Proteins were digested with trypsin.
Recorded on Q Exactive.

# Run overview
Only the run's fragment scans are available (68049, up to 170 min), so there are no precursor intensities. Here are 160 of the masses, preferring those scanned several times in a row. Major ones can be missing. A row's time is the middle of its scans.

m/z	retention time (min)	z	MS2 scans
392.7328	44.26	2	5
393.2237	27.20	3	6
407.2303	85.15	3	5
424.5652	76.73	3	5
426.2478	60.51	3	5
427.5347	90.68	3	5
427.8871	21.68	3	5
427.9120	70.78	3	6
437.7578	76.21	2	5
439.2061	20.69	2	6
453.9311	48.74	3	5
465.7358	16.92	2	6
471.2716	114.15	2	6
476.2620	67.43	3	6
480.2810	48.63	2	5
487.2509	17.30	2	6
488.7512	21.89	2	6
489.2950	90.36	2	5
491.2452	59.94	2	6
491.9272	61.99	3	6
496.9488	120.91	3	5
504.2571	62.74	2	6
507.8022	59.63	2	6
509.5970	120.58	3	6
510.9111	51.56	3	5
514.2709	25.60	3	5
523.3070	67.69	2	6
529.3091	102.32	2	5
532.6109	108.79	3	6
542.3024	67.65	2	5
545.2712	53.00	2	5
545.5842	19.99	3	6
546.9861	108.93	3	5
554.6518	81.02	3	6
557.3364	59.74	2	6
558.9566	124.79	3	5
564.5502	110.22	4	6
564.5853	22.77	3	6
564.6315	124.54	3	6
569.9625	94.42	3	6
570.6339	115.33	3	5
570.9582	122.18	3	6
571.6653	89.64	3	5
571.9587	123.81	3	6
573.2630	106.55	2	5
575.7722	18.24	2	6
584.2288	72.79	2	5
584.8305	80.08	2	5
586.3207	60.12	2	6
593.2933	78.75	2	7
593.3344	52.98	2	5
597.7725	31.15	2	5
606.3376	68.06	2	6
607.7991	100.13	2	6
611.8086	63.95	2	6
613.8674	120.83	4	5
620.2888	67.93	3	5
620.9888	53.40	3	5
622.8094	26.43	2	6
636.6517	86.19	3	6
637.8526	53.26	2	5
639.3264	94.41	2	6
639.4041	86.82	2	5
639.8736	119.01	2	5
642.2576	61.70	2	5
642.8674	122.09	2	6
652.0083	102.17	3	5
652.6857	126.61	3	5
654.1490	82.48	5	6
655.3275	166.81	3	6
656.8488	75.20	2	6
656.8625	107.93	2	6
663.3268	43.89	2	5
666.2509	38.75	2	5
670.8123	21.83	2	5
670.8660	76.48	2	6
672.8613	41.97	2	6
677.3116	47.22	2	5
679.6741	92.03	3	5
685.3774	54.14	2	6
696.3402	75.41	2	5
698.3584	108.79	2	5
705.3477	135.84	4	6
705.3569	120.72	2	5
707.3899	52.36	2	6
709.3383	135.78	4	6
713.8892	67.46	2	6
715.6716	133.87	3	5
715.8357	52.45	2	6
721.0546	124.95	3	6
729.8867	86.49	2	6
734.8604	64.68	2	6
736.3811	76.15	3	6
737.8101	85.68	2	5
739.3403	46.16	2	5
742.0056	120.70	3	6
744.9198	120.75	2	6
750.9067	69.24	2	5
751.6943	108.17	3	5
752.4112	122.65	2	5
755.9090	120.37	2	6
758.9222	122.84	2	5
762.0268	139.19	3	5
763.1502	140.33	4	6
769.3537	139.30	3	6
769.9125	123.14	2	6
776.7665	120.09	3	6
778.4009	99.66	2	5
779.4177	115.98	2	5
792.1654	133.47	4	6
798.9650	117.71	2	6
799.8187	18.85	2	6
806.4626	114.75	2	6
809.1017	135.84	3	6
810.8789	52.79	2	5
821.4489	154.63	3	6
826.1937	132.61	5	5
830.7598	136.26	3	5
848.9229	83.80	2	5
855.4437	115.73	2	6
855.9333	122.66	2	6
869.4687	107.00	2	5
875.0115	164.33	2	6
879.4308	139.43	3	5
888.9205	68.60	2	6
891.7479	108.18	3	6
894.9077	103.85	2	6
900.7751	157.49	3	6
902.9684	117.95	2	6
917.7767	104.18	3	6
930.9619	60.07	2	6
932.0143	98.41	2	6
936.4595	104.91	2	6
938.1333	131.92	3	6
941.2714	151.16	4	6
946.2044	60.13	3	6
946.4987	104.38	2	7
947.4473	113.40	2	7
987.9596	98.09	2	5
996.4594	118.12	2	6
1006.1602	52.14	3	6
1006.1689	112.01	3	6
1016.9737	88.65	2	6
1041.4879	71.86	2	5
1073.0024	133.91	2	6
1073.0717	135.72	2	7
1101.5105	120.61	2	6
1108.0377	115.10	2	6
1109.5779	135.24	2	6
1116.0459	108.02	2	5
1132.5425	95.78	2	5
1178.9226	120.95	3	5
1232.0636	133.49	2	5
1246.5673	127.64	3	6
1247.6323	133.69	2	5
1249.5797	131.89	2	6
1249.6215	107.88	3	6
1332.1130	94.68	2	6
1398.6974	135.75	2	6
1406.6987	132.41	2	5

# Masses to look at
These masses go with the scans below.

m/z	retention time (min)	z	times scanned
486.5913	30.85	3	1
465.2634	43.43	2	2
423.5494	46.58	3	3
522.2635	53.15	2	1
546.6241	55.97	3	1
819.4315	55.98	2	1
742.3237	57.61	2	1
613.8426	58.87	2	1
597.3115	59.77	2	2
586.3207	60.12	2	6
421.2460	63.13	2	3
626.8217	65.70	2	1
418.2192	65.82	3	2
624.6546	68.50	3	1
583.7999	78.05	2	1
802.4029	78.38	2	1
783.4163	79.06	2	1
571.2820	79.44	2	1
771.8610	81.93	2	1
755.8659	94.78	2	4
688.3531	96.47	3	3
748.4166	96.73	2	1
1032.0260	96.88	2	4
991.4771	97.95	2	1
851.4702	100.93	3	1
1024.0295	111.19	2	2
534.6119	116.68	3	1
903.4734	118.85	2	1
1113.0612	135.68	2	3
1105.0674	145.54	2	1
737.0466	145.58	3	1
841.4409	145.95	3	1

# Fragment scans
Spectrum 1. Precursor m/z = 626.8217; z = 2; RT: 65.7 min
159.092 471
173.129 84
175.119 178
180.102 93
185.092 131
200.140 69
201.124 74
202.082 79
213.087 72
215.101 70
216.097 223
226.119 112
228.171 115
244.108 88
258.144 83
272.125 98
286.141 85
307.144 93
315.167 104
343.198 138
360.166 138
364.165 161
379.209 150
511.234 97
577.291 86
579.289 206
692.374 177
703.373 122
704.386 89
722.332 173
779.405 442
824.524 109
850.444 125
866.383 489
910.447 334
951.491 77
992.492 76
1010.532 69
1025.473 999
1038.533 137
Peak labels: y1+ (175.119) | y3+ (379.209) | y5+ (579.289) | y6+ (692.374) | y7+ (779.405) | y8+ (910.447) | y9+ (1025.473) | y10++ (577.291) | b2+ (228.171) | b3+ (343.198) | internal SL-CO (173.129) | internal SL (201.124)
What it could be:
* VKDMSLAEFGR (confidence 99%)

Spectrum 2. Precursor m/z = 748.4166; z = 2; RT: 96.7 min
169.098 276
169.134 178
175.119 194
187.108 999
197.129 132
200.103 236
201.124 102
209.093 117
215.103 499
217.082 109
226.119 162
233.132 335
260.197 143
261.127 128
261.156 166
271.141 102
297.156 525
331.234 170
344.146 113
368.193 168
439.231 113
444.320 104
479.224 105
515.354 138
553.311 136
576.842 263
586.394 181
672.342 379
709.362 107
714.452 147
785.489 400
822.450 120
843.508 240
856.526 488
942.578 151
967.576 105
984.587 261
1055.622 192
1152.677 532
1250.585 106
Peak labels: y1+ (175.119) | y8+ (843.508) | y9+ (942.578)
What it could be:
* YGGQFVTAGNILVR with an M+1 precursor (confidence 60%)
* AAGPVAAQNQTRRR (confidence 10%)
Another sequence also explains some of the peaks.

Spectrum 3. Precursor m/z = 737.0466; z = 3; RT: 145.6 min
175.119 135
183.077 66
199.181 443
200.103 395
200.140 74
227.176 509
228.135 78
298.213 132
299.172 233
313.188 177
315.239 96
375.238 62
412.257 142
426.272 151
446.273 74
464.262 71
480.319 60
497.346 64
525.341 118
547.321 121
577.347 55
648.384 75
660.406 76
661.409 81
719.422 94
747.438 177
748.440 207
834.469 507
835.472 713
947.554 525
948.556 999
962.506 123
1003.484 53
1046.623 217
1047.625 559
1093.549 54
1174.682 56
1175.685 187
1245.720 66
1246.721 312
Peak labels: y1+ (175.119) | y4+ (464.262) | y5+ (577.347) | y6+ (648.384) | y7+ (719.422) | y9+ (962.506) | y10+ (1093.549) | b11+ (1003.484) | a3+ (228.135)
What it could be:
* TPGFSGASLANLMNEAAIFAAR (confidence 90%)

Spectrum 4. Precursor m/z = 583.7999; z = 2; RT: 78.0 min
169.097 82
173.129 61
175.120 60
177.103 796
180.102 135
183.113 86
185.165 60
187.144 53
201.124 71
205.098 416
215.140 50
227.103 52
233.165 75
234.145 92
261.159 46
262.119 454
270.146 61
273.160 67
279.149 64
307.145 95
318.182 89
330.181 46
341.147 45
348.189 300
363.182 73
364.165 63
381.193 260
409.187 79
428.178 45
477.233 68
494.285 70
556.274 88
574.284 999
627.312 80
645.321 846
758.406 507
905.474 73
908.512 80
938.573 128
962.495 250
Peak labels: y2+ (234.145) | y4+ (348.189) | y5+ (477.233) | y6+ (574.284) | y7+ (645.321) | y8+ (758.406) | y9+ (905.474) | y10+ (962.495) | b2+ (205.098) | b3+ (262.119) | b4+ (409.187) | y4-H2O+ (330.181) | y6-H2O+ (556.274) | y7-H2O+ (627.312) | a2+ (177.103) | a4+ (381.193) | internal AP (169.097) | internal PE (227.103) | internal FI-CO (233.165) | internal FI (261.159) | internal GFI (318.182) | internal PEGG (341.147) | internal PEGGS (428.178)
What it could be:
* GFGFIAPEGGSK (confidence 99%)

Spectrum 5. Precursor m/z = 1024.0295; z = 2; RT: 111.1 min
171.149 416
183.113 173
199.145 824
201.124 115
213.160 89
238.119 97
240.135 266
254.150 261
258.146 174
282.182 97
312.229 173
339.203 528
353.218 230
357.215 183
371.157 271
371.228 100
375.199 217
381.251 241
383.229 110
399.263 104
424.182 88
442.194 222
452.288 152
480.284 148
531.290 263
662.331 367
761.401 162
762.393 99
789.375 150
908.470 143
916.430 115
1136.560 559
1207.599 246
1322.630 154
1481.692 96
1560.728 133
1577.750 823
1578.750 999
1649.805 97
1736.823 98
Peak labels: y3+ (375.199) | y5+ (531.290) | y6+ (662.331) | y7+ (761.401) | y8+ (908.470) | y10+ (1136.560) | y11+ (1207.599) | y12+ (1322.630) | y15+ (1577.750) | y15++ (789.375) | b2+ (199.145) | b3+ (312.229) | b4+ (399.263) | y15-NH3+ (1560.728) | b4-H2O+ (381.251) | b5-H2O+ (452.288) | a2+ (171.149) | internal IS-H2O (183.113) | internal IS (201.124) | internal VI (213.160) | internal PSAD (371.157) | internal VISA (371.228) | internal PSADA (442.194) | y15+ 13C (1578.750)
What it could be:
* VVISAPSADAPMFVMGVNNK (confidence 99%)

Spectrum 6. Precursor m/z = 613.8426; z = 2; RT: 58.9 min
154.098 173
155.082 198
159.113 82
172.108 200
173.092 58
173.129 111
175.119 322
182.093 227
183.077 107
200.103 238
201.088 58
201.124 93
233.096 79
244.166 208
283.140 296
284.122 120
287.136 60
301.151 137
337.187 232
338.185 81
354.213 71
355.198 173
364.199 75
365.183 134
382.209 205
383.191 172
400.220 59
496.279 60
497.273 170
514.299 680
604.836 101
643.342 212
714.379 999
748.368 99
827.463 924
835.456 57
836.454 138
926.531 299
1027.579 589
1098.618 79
Peak labels: y1+ (175.119) | y4+ (514.299) | y5+ (643.342) | y6+ (714.379) | y7+ (827.463) | y8+ (926.531) | y9+ (1027.579) | y10+ (1098.618) | b2+ (200.103) | b3+ (301.151) | b4+ (400.220) | y2-NH3+ (287.136) | y4-NH3+ (497.273) | b2-H2O+ (182.093) | b2-NH3+ (183.077) | b3-H2O+ (283.140) | b3-NH3+ (284.122) | b4-H2O+ (382.209) | b4-NH3+ (383.191) | b5-NH3+ (496.279) | a2+ (172.108) | prec-H2O++ (604.836) | internal AT-H2O (155.082) | internal AT (173.092) | internal TV-CO (173.129) | internal AE (201.088) | internal TV (201.124)
What it could be:
* QATVIAEPLER (confidence 99%)

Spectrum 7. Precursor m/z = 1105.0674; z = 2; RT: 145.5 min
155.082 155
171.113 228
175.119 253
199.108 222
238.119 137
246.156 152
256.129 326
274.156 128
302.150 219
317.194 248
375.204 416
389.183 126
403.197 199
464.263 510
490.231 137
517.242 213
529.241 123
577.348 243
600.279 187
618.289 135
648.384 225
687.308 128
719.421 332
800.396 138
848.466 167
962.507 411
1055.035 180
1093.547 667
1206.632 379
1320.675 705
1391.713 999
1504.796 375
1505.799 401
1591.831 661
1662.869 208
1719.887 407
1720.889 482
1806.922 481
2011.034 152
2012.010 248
The same neutral mass as scan 3, at another charge and at about the same time. Recurring here: scan 3's y1+, y4+, y5+, y6+, y7+, y9+ and y10+.
Peak labels: y1+ (175.119) | y2+ (246.156) | y3+ (317.194) | y4+ (464.263) | y5+ (577.348) | y6+ (648.384) | y7+ (719.421) | y8+ (848.466) | y9+ (962.507) | y10+ (1093.547) | y11+ (1206.632) | y12+ (1320.675) | y13+ (1391.713) | y14+ (1504.796) | y15+ (1591.831) | y16+ (1662.869) | y17+ (1719.887) | y18+ (1806.922) | b2+ (199.108) | b3+ (256.129) | b4+ (403.197) | b5+ (490.231) | b7+ (618.289) | b3-H2O+ (238.119) | b6-H2O+ (529.241) | b7-H2O+ (600.279) | b8-H2O+ (687.308) | b9-H2O+ (800.396) | a2+ (171.113) | a4+ (375.204) | internal PG (155.082) | internal PGF (302.150) | internal PGFS (389.183) | internal PGFSGA (517.242) | y14+ 13C (1505.799) | y17+ 13C (1720.889)
What it could be:
* TPGFSGASLANLMNEAAIFAAR (confidence 99%)

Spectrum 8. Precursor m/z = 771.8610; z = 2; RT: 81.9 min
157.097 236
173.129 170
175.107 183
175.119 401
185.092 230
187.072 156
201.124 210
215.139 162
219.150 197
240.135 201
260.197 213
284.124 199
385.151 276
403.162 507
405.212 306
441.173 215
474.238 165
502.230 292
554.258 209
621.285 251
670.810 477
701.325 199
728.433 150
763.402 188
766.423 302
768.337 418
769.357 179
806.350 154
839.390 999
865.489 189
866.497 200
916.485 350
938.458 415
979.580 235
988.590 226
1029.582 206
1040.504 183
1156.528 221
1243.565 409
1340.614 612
Peak labels: y1+ (175.119) | y5+ (621.285) | y7+ (839.390) | y8+ (938.458) | y9+ (1156.528) | y10+ (1243.565) | y11+ (1340.614) | y11++ (670.810) | y4-H2O+ (502.230) | b2-H2O+ (185.092) | a2+ (175.107) | internal PSW[Dioxidation]-H2O (385.151) | internal PSW[Dioxidation] (403.162)
What it could be:
* TTPSW[Dioxidation]VAFTESER (confidence 90%)

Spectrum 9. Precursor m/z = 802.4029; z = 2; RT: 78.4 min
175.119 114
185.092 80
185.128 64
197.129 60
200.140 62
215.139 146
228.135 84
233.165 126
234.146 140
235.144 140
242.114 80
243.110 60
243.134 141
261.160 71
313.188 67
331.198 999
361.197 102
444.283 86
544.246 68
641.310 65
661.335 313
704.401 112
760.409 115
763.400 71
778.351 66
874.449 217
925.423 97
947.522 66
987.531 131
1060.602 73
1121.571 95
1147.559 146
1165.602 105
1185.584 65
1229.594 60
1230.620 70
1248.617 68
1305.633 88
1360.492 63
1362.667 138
Peak labels: y2+ (234.146) | y3+ (331.198) | y4+ (444.283) | y6+ (661.335) | y7+ (760.409) | y8+ (874.449) | y9+ (987.531) | y10+ (1147.559) | y11+ (1248.617) | y12+ (1305.633) | y3-H2O+ (313.188) | internal PS (185.092) | internal AL (185.128) | internal LN-CO (200.140) | internal LN (228.135)
What it could be:
* GALGGTC[Carbamidomethyl]LNVGC[Carbamidomethyl]IPSK (confidence 99%)

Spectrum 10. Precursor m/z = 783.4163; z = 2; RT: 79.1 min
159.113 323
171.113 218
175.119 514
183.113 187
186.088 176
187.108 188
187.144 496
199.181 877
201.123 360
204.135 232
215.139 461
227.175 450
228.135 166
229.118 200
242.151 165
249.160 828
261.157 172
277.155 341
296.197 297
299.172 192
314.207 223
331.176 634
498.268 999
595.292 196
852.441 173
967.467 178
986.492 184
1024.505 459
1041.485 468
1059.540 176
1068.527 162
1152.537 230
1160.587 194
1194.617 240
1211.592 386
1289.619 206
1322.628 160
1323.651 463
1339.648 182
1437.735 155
Peak labels: y1+ (175.119) | y4+ (498.268) | y9+ (1041.485) | y11+ (1211.592) | y12+ (1339.648) | b2+ (227.175) | y12-NH3+ (1322.628) | a2+ (199.181) | internal GLG (228.135) | internal IQG (299.172)
What it could be:
* LIQGLGDEEIPPER (confidence 90%)

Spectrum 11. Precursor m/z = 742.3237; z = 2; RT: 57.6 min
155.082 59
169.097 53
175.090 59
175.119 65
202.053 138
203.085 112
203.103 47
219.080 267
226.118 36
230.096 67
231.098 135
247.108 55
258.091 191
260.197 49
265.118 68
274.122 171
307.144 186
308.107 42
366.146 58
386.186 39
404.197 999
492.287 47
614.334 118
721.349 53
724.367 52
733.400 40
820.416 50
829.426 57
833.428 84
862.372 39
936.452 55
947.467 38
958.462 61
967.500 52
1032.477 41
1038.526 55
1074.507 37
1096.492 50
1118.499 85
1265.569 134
Peak labels: y2+ (307.144) | y3+ (404.197) | y5+ (614.334) | y7+ (829.426) | y8+ (958.462) | y9+ (1118.499) | y10+ (1265.569) | b2+ (219.080) | b3+ (366.146) | y3-H2O+ (386.186) | b2-CH4SO+ (155.082) | internal ET-CO (203.103) | internal PC[Carbamidomethyl]-CO (230.096) | internal ET (231.098) | internal PC[Carbamidomethyl] (258.091) | internal FC[Carbamidomethyl] (308.107)
What it could be:
* AM[Oxidation]FC[Carbamidomethyl]ETNPIPC[Carbamidomethyl]K (confidence 99%)

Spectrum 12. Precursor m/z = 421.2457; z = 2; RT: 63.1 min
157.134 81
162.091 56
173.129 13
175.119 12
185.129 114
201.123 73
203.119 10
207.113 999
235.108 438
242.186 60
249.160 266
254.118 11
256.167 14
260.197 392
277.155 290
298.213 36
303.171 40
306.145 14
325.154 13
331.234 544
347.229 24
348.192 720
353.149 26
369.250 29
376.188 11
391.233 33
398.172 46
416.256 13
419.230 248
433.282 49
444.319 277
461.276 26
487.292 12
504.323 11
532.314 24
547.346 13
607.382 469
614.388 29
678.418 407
Peak labels: y2+ (260.197) | y3+ (331.234) | y4+ (444.319) | y5+ (607.382) | y6+ (678.418) | b2+ (235.108) | b3+ (398.172) | y2-H2O+ (242.186) | a2+ (207.113) | internal IA-CO (157.134) | internal IA (185.129) | internal YI-CO (249.160) | internal YI (277.155) | internal IAL (298.213) | internal AYI (348.192) | internal AYIA (419.230) | internal YIAL (461.276)
What it could be:
* YAYIALK (confidence 45%)
* YAYLALK (confidence 45%)
Leucine and isoleucine cannot be told apart here.

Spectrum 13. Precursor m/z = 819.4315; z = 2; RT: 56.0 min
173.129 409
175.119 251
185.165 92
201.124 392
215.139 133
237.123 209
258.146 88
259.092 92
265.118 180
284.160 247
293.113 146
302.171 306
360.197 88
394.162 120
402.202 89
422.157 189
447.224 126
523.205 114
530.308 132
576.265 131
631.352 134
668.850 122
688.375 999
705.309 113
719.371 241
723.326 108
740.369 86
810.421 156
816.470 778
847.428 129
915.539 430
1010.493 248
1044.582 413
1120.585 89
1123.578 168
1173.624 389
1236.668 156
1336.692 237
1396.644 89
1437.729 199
Peak labels: y1+ (175.119) | y3+ (360.197) | y5+ (530.308) | y6+ (631.352) | y7+ (688.375) | y8+ (816.470) | y9+ (915.539) | y10+ (1044.582) | y11+ (1173.624) | y12+ (1336.692) | y12++ (668.850) | y13+ (1437.729) | y13++ (719.371) | b2+ (201.124) | b3+ (302.171) | b6+ (723.326) | b3-H2O+ (284.160) | b4-H2O+ (447.224) | b5-H2O+ (576.265) | b6-H2O+ (705.309) | a2+ (173.129) | prec-H2O++ (810.421) | internal LT (215.139) | internal TY-CO (237.123) | internal EQ[Deamidated] (259.092) | internal TY (265.118) | internal YE (293.113) | internal TYE (394.162) | internal YEQ[Deamidated] (422.157) | internal TYEQ[Deamidated] (523.205)
What it could be:
* SLTYEQ[Deamidated]VKGTGLANR (confidence 99%)

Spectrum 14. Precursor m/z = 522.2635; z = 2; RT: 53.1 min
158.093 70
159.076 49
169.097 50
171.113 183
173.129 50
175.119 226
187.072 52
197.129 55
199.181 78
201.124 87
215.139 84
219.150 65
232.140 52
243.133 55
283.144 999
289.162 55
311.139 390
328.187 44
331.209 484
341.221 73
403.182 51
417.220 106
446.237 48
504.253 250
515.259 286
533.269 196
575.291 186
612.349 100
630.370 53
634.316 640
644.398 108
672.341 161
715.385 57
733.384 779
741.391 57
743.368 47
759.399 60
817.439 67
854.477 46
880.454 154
Peak labels: y1+ (175.119) | y2+ (232.140) | y3+ (331.209) | y4+ (446.237) | y5+ (533.269) | y6+ (634.316) | y7+ (733.384) | y8+ (880.454) | b2+ (311.139) | y1-NH3+ (158.093) | y5-H2O+ (515.259) | a2+ (283.144) | internal VT-CO (173.129) | internal VT (201.124) | internal VTSD (403.182)
What it could be:
* YFVTSDVGR (confidence 99%)

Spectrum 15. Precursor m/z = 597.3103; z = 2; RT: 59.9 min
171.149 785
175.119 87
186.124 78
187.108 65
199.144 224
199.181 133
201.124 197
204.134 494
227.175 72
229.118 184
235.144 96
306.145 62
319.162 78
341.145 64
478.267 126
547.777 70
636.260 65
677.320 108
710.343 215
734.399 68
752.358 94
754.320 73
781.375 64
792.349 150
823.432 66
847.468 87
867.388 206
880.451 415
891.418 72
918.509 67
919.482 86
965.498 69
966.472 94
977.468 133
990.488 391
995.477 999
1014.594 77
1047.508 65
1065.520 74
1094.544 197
Peak labels: y2+ (204.134) | y3+ (319.162) | y10+ (995.477) | y11+ (1094.544) | y11++ (547.777) | b2+ (199.144) | b10+ (990.488) | b11+ (1047.508) | y2-H2O+ (186.124) | y2-NH3+ (187.108) | y10-H2O+ (977.468) | a2+ (171.149) | internal ID-CO (201.124) | internal ID (229.118)
What it could be:
* VVDALGNAIDGK, carrying a sodium ion in place of a proton (+21.982 Da) at an undetermined site (confidence 40%)

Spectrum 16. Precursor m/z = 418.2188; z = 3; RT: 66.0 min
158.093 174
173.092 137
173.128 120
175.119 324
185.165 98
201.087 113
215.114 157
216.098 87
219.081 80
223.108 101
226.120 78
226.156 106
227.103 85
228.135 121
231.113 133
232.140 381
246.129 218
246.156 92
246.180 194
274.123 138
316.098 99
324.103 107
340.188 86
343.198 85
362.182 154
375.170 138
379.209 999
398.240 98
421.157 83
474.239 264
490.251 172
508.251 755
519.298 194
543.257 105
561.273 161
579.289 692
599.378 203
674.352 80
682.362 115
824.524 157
The same neutral mass as scan 1, at another charge and at about the same time. The peaks in common include scan 1's b3+, y1+, y3+ and y5+.
Peak labels: y1+ (175.119) | y2+ (232.140) | y3+ (379.209) | y4+ (508.251) | y5+ (579.289) | b3+ (343.198) | b4+ (474.239) | b5+ (561.273) | b6+ (674.352) | y1-NH3+ (158.093) | y2-NH3+ (215.114) | y3-NH3+ (362.182) | b5-H2O+ (543.257) | internal AE-CO (173.092) | internal AE (201.087) | internal MS (219.081) | internal KDM (375.170)
What it could be:
* VKDMSLAEFGR (confidence 99%)

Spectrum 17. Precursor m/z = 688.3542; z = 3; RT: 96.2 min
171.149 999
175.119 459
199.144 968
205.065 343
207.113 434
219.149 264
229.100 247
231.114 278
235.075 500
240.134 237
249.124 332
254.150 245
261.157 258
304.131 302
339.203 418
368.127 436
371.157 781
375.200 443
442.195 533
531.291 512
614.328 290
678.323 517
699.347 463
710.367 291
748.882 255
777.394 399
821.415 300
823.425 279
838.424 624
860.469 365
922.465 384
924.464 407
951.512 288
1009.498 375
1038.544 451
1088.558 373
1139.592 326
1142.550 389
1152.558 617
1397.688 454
Relative to scan 5, this peptide measures about 16.00 Da heavier. The peaks in common include that scan's b2+, y3+ and y5+. Shifted by that mass: scan 5's y6+ to 678.323, y7+ to 777.394, y8+ to 924.464, y10+ to 1152.558.
Peak labels: y2+ (261.157) | y3+ (375.200) | y5+ (531.291) | y6+ (678.323) | y7+ (777.394) | y8+ (924.464) | y10+ (1152.558) | b2+ (199.144) | y6-CH4SO+ (614.328) | y8-CH4SO+ (860.469) | y10-CH4SO+ (1088.558) | a2+ (171.149) | internal VM[Oxidation]G (304.131) | internal PSAD (371.157) | internal PSADA (442.195)
What it could be:
* VVISAPSADAPMFVM[Oxidation]GVNNK (confidence 90%)

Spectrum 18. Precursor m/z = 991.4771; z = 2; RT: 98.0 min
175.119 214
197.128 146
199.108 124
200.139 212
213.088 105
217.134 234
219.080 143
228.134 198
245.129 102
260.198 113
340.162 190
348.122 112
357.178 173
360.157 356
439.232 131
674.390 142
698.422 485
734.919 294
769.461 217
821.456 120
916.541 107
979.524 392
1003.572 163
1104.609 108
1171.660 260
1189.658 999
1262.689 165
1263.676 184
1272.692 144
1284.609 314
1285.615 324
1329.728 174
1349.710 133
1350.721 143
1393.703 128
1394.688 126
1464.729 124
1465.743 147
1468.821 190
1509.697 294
Peak labels: y2+ (260.198) | y6+ (698.422) | y7+ (769.461) | y10+ (1104.609) | y12+ (1262.689) | y13+ (1349.710) | y14+ (1464.729) | y13+ 13C (1350.721) | y14+ 13C (1465.743)
What it could be:
* DGTPFDSGTTSFAPNQVIK (confidence 99%)

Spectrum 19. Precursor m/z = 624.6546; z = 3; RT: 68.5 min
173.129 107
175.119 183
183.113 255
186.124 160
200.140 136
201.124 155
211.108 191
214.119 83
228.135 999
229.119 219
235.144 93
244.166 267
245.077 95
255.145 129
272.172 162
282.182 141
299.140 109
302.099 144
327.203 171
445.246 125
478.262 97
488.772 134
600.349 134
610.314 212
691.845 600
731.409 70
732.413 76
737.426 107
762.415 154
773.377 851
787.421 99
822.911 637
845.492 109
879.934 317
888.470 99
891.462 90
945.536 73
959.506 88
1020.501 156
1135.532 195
Peak labels: y1+ (175.119) | y2+ (272.172) | y3++ (186.124) | y9++ (488.772) | y11++ (610.314) | y12++ (691.845) | y13++ (773.377) | y14++ (822.911) | y15++ (879.934) | b2+ (228.135) | b3+ (327.203) | y2-NH3+ (255.145) | y7-NH3+ (787.421) | y8-NH3+ (888.470) | y9-NH3+ (959.506) | b2-NH3+ (211.108) | a2+ (200.140) | internal NV (214.119)
What it could be:
* INVYYNEATGGRYVPR (confidence 99%)

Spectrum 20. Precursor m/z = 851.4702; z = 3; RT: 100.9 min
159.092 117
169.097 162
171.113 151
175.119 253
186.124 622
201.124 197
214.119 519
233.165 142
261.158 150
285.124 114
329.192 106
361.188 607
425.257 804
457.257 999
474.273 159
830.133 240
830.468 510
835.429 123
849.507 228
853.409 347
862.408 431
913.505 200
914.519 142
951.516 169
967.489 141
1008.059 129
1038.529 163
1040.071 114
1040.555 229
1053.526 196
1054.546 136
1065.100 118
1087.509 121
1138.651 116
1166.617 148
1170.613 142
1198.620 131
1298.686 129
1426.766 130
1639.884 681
Peak labels: y1+ (175.119) | y3+ (329.192) | y8+ (913.505) | y8++ (457.257) | y19++ (1040.071) | b2+ (214.119) | b3+ (361.188) | b4+ (474.273) | b12+ (1298.686) | b15+ (1639.884) | y8-CH4SO+ (849.507) | y8-CH4SO++ (425.257) | y19-CH4SO++ (1008.059) | a2+ (186.124) | prec-CH4SO+++ (830.133) | internal PA (169.097) | internal IG (171.113) | internal FI-CO (233.165) | internal FI (261.158) | prec-CH4SO+++ 13C (830.468)
What it could be:
* NVFIIGATNRPDIIDPALM[Oxidation]RPGR (confidence 90%)

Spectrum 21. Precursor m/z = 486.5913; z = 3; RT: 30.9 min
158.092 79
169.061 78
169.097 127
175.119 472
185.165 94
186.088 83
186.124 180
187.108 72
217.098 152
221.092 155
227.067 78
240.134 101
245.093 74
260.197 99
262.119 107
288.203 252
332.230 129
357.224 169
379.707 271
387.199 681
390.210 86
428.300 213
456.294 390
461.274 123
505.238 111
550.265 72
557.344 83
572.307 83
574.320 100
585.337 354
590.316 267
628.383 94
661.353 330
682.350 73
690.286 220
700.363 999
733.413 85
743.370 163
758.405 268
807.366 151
Peak labels: -
What it could be: none found

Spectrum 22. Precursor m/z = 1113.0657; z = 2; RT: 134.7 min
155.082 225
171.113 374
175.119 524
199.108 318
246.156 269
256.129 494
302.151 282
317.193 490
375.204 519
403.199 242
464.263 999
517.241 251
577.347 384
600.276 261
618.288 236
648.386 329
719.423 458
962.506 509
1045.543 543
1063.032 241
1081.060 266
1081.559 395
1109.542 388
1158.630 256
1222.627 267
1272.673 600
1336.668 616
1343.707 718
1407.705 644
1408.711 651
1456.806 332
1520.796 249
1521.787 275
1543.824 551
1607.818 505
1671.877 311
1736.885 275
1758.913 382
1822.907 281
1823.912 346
Relative to scan 7, the neutral mass is about 16.00 Da heavier. The peaks in common include that scan's y1+, y2+, y3+, y4+, y5+, y6+, y7+ and y9+. Moved by the same mass: that scan's y10+ to 1109.542, y11+ to 1222.627, y12+ to 1336.668, y13+ to 1407.705, y14+ to 1520.796.
Peak labels: y1+ (175.119) | y2+ (246.156) | y3+ (317.193) | y4+ (464.263) | y5+ (577.347) | y6+ (648.386) | y7+ (719.423) | y9+ (962.506) | y10+ (1109.542) | y11+ (1222.627) | y12+ (1336.668) | y13+ (1407.705) | y14+ (1520.796) | y15+ (1607.818) | y18+ (1822.907) | b2+ (199.108) | b3+ (256.129) | b4+ (403.199) | b7+ (618.288) | y10-CH4SO+ (1045.543) | y11-CH4SO+ (1158.630) | y12-CH4SO+ (1272.673) | y13-CH4SO+ (1343.707) | y15-CH4SO+ (1543.824) | y17-CH4SO+ (1671.877) | y18-CH4SO+ (1758.913) | b7-H2O+ (600.276) | a2+ (171.113) | a4+ (375.204) | prec-CH4SO++ (1081.060) | internal PG (155.082) | internal PGF (302.151) | internal PGFSGA (517.241) | prec-CH4SO++ 13C (1081.559) | y13+ 13C (1408.711) | y14+ 13C (1521.787) | y18+ 13C (1823.912)
What it could be:
* TPGFSGASLANLM[Oxidation]NEAAIFAAR (confidence 99%)

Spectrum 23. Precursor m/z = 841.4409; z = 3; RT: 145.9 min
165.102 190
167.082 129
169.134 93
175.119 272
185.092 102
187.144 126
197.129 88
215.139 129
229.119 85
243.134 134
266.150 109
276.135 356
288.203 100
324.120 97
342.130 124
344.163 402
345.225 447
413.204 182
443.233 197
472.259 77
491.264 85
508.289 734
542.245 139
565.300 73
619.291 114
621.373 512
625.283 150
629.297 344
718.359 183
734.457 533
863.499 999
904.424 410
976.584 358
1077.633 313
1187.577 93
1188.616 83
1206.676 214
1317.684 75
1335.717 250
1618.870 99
Peak labels: y1+ (175.119) | y2+ (288.203) | y3+ (345.225) | y4+ (508.289) | y5+ (621.373) | y6+ (734.457) | y7+ (863.499) | y8+ (976.584) | y9+ (1077.633) | y10+ (1206.676) | y11+ (1335.717) | y14+ (1618.870) | b2+ (276.135) | b4+ (472.259) | b5+ (619.291) | b6+ (718.359) | b8+ (904.424) | b11+ (1187.577) | y4-NH3+ (491.264) | internal PS-H2O (167.082) | internal PV-CO (169.134) | internal PS (185.092) | internal TI-CO (187.144) | internal PV (197.129) | internal TI (215.139) | internal VE (229.119) | internal IE (243.134) | internal PVM[Oxidation] (344.163) | internal EPSV (413.204) | internal PVM[Oxidation]V (443.233) | internal PSVEE (542.245) | internal PVM[Oxidation]VGE (629.297)
What it could be:
* FQPVM[Oxidation]VGEPSVEETIEILYGLR (confidence 99%)

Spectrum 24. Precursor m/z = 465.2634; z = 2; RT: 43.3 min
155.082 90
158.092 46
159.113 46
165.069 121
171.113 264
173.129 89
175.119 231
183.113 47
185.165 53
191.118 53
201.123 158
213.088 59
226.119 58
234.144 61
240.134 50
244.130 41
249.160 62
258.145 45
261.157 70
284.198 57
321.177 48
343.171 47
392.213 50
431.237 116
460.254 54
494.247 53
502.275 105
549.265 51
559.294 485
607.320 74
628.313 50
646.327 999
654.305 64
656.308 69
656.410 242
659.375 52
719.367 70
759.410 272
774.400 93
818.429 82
Peak labels: y1+ (175.119) | y4+ (431.237) | y5+ (502.275) | y6+ (559.294) | y7+ (646.327) | y8+ (759.410) | b2+ (171.113) | b3+ (284.198) | y1-NH3+ (158.092) | y3-NH3+ (343.171) | y7-H2O+ (628.313) | internal LS-CO (173.129) | internal LS-H2O (183.113) | internal LS (201.123) | internal LSG-H2O (240.134) | internal LSG (258.145)
What it could be:
* GLLSGAANAR (confidence 99%)

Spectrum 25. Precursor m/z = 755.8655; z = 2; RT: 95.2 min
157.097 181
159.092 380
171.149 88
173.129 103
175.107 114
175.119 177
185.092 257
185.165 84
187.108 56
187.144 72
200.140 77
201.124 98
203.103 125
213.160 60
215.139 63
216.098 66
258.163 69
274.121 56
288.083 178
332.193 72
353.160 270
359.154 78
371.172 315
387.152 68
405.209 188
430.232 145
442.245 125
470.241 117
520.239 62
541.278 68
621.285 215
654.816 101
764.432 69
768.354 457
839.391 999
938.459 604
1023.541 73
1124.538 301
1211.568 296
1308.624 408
Against scan 8, this peptide measures about 31.99 Da lighter. Recurring here: that scan's y1+, y5+, y7+ and y8+. Moved by the same mass, divided by the ion's charge: that scan's y9+ to 1124.538, y10+ to 1211.568, y11+ to 1308.624, y11++ to 654.816.
Peak labels: y1+ (175.119) | y4+ (520.239) | y5+ (621.285) | y6+ (768.354) | y7+ (839.391) | y8+ (938.459) | y9+ (1124.538) | y10+ (1211.568) | y11+ (1308.624) | y11++ (654.816) | b2+ (203.103) | b2-H2O+ (185.092) | a2+ (175.107) | internal SW (274.121) | internal PSW-H2O (353.160) | internal PSW (371.172) | internal PSWV (470.241) | internal PSWVA (541.278) | imm(W) (159.092)
What it could be:
* TTPSWVAFTESER (confidence 99%)

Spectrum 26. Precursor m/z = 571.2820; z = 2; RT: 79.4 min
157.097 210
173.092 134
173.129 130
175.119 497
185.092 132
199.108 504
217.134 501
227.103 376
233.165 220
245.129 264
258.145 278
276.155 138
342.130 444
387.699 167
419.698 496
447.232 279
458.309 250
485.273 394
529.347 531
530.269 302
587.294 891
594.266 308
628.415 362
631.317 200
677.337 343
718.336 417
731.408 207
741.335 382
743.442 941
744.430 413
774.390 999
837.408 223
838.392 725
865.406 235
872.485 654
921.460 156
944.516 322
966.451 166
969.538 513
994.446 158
Peak labels: y1+ (175.119) | y4+ (447.232) | y5+ (594.266) | y6+ (741.335) | y7+ (838.392) | y7++ (419.698) | b2+ (157.097) | y5-CH4SO+ (530.269) | y6-CH4SO+ (677.337) | y7-CH4SO+ (774.390) | y7-CH4SO++ (387.699) | y8-CH4SO+ (921.460)
What it could be:
* GVFPFM[Oxidation]ANSR (confidence 95%)
Probable second peptide in the scan: RAPFDMFEK [z=2] - y2+ (276.155) | b5+ (587.294) | b6+ (718.336) | b7+ (865.406) | b8+ (994.446)

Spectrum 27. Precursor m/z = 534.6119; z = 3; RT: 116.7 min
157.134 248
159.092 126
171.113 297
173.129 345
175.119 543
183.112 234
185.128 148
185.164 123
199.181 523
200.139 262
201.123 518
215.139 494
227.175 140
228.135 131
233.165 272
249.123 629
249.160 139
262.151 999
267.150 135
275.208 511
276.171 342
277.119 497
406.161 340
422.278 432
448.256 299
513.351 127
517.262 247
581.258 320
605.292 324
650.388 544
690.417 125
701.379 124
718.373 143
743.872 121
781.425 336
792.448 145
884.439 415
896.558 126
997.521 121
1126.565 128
Peak labels: y2+ (275.208) | y3+ (422.278) | y5+ (650.388) | y6+ (781.425) | y7+ (884.439) | y8+ (997.521) | y9+ (1126.565) | b2+ (200.139) | b5+ (605.292) | b6+ (718.373) | b2-NH3+ (183.112) | internal FEE (406.161)
What it could be:
* AKFEELCMDLFKK (confidence 99%)

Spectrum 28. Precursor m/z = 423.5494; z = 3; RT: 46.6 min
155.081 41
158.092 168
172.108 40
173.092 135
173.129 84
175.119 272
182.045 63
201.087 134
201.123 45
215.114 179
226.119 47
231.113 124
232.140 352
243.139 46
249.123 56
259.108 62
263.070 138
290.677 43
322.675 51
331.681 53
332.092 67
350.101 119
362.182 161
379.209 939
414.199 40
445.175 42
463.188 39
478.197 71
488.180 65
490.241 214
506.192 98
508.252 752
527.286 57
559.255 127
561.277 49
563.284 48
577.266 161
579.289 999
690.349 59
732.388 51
Relative to scan 16, the neutral mass is about 15.99 Da heavier. Shared peaks include scan 16's y1+, y2+, y3+, y4+ and y5+. Shifted by that mass: that scan's b5+ to 577.266, b6+ to 690.349.
Peak labels: y1+ (175.119) | y2+ (232.140) | y3+ (379.209) | y4+ (508.252) | y5+ (579.289) | b5+ (577.266) | b6+ (690.349) | y1-NH3+ (158.092) | y2-NH3+ (215.114) | y3-NH3+ (362.182) | y4-H2O+ (490.241) | y5-H2O+ (561.277) | b5-H2O+ (559.255) | internal AE-CO (173.092) | internal SL-CO (173.129) | internal AE (201.087) | internal SL (201.123) | internal DM[Oxidation] (263.070) | internal DM[Oxidation]S-H2O (332.092) | internal DM[Oxidation]S (350.101) | internal DM[Oxidation]SL (463.188) | internal KDM[Oxidation]S (478.197)
What it could be:
* VKDM[Oxidation]SLAEFGR (confidence 99%)

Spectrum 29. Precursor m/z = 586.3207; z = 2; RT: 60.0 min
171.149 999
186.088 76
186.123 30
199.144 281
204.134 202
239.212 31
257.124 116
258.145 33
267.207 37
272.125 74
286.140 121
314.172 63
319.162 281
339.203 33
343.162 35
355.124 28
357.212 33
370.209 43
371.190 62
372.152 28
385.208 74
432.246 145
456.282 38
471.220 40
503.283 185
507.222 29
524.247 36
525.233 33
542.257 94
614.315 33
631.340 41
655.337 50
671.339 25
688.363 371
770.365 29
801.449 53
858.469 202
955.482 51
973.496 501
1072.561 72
Peak labels: y2+ (204.134) | y3+ (319.162) | y4+ (432.246) | y5+ (503.283) | y9+ (858.469) | y10+ (973.496) | y11+ (1072.561) | b2+ (199.144) | b3+ (314.172) | b4+ (385.208) | y2-H2O+ (186.123) | y10-H2O+ (955.482) | a2+ (171.149) | a4+ (357.212) | internal NA (186.088) | internal VDA (286.140)
What it could be:
* VVDALGNAIDGK (confidence 99%)

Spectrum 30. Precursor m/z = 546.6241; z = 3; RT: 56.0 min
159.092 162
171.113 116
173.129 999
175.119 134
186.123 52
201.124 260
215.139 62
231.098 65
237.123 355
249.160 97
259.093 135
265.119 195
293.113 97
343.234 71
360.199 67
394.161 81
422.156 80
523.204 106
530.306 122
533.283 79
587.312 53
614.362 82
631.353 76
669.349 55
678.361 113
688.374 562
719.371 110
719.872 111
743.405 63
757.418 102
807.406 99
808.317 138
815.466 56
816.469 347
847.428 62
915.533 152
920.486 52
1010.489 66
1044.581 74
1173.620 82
The same neutral mass as scan 13, in a different charge state and at about the same time. Shared peaks include that scan's y5+, y6+, y7+, y8+, y9+, y10+, y11+ and y13++.
Peak labels: y1+ (175.119) | y3+ (360.199) | y5+ (530.306) | y6+ (631.353) | y7+ (688.374) | y8+ (816.469) | y9+ (915.533) | y10+ (1044.581) | y11+ (1173.620) | y11++ (587.312) | y13++ (719.371) | b2+ (201.124) | a2+ (173.129) | internal GL (171.113) | internal KG (186.123) | internal LT (215.139) | internal EQ[Deamidated]-CO (231.098) | internal TY-CO (237.123) | internal EQ[Deamidated] (259.093) | internal TY (265.119) | internal YE (293.113) | internal TYE (394.161) | internal YEQ[Deamidated] (422.156) | internal TYEQ[Deamidated] (523.204) | y13++ 13C (719.872)
What it could be:
* SLTYEQ[Deamidated]VKGTGLANR (confidence 98%)

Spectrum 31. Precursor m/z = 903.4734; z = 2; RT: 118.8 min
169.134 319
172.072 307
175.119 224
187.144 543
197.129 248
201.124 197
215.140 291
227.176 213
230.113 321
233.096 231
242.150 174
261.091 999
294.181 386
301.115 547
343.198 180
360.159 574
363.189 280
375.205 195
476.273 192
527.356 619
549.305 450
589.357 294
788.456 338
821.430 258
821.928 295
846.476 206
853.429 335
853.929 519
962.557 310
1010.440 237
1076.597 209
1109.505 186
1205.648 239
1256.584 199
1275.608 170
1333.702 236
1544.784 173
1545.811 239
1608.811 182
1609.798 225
Peak labels: y3+ (363.189) | y4+ (476.273) | y5+ (589.357) | y8+ (962.557) | y9+ (1076.597) | y10+ (1205.648) | y11+ (1333.702) | b2+ (261.091) | b3+ (360.159) | a2+ (233.096)
What it could be:
* MEVLQENPYILITDK (confidence 99%)

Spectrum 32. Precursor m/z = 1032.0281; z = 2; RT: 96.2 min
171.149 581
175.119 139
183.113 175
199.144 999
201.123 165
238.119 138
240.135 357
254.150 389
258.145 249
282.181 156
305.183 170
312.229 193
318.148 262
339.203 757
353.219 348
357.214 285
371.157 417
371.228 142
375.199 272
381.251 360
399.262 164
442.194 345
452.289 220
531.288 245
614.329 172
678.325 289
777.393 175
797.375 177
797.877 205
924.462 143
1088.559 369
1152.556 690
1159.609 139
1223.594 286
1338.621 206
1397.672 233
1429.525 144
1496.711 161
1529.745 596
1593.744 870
The same neutral mass as scan 17, at another charge and at about the same time. Recurring here: that scan's b2+, y3+, y5+, y6+, y7+, y8+ and y10+.
Peak labels: y3+ (375.199) | y5+ (531.288) | y6+ (678.325) | y7+ (777.393) | y8+ (924.462) | y10+ (1152.556) | y11+ (1223.594) | y12+ (1338.621) | y15+ (1593.744) | y15++ (797.375) | b2+ (199.144) | b3+ (312.229) | b4+ (399.262) | y6-CH4SO+ (614.329) | y10-CH4SO+ (1088.559) | y15-CH4SO+ (1529.745) | b4-H2O+ (381.251) | b5-H2O+ (452.289) | a2+ (171.149) | internal IS-H2O (183.113) | internal IS (201.123) | internal PSAD (371.157) | internal VISA (371.228) | internal PSADA (442.194) | y15++ 13C (797.877)
What it could be:
* VVISAPSADAPMFVM[Oxidation]GVNNK (confidence 99%)

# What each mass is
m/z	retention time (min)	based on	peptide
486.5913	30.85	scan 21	not assigned
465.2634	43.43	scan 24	GLLSGAANAR
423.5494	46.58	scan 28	VKDM[Oxidation]SLAEFGR
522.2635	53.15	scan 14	YFVTSDVGR
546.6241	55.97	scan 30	SLTYEQ[Deamidated]VKGTGLANR
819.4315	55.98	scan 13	SLTYEQ[Deamidated]VKGTGLANR
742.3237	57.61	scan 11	AM[Oxidation]FC[Carbamidomethyl]ETNPIPC[Carbamidomethyl]K
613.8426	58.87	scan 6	QATVIAEPLER
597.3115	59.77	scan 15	VVDALGNAIDGK with a sodium ion in place of a proton (+21.982 Da); the site is not settled (only a guess)
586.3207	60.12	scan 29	VVDALGNAIDGK
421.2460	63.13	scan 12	YAYIALK (I or L uncertain)
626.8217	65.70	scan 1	VKDMSLAEFGR
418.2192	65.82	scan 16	VKDMSLAEFGR
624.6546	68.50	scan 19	INVYYNEATGGRYVPR
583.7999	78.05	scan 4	GFGFIAPEGGSK
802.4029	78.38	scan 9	GALGGTC[Carbamidomethyl]LNVGC[Carbamidomethyl]IPSK
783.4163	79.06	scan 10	LIQGLGDEEIPPER
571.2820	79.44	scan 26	GVFPFM[Oxidation]ANSR
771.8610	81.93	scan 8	TTPSW[Dioxidation]VAFTESER
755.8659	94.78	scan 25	TTPSWVAFTESER
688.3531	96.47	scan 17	VVISAPSADAPMFVM[Oxidation]GVNNK
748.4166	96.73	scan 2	YGGQFVTAGNILVR with an M+1 precursor (uncertain)
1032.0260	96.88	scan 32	VVISAPSADAPMFVM[Oxidation]GVNNK
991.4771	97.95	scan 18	DGTPFDSGTTSFAPNQVIK
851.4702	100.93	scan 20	NVFIIGATNRPDIIDPALM[Oxidation]RPGR
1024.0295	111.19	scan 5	VVISAPSADAPMFVMGVNNK
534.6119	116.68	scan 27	AKFEELCMDLFKK
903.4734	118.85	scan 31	MEVLQENPYILITDK
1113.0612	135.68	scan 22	TPGFSGASLANLM[Oxidation]NEAAIFAAR
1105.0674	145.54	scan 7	TPGFSGASLANLMNEAAIFAAR
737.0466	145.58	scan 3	TPGFSGASLANLMNEAAIFAAR
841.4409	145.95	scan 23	FQPVM[Oxidation]VGEPSVEETIEILYGLR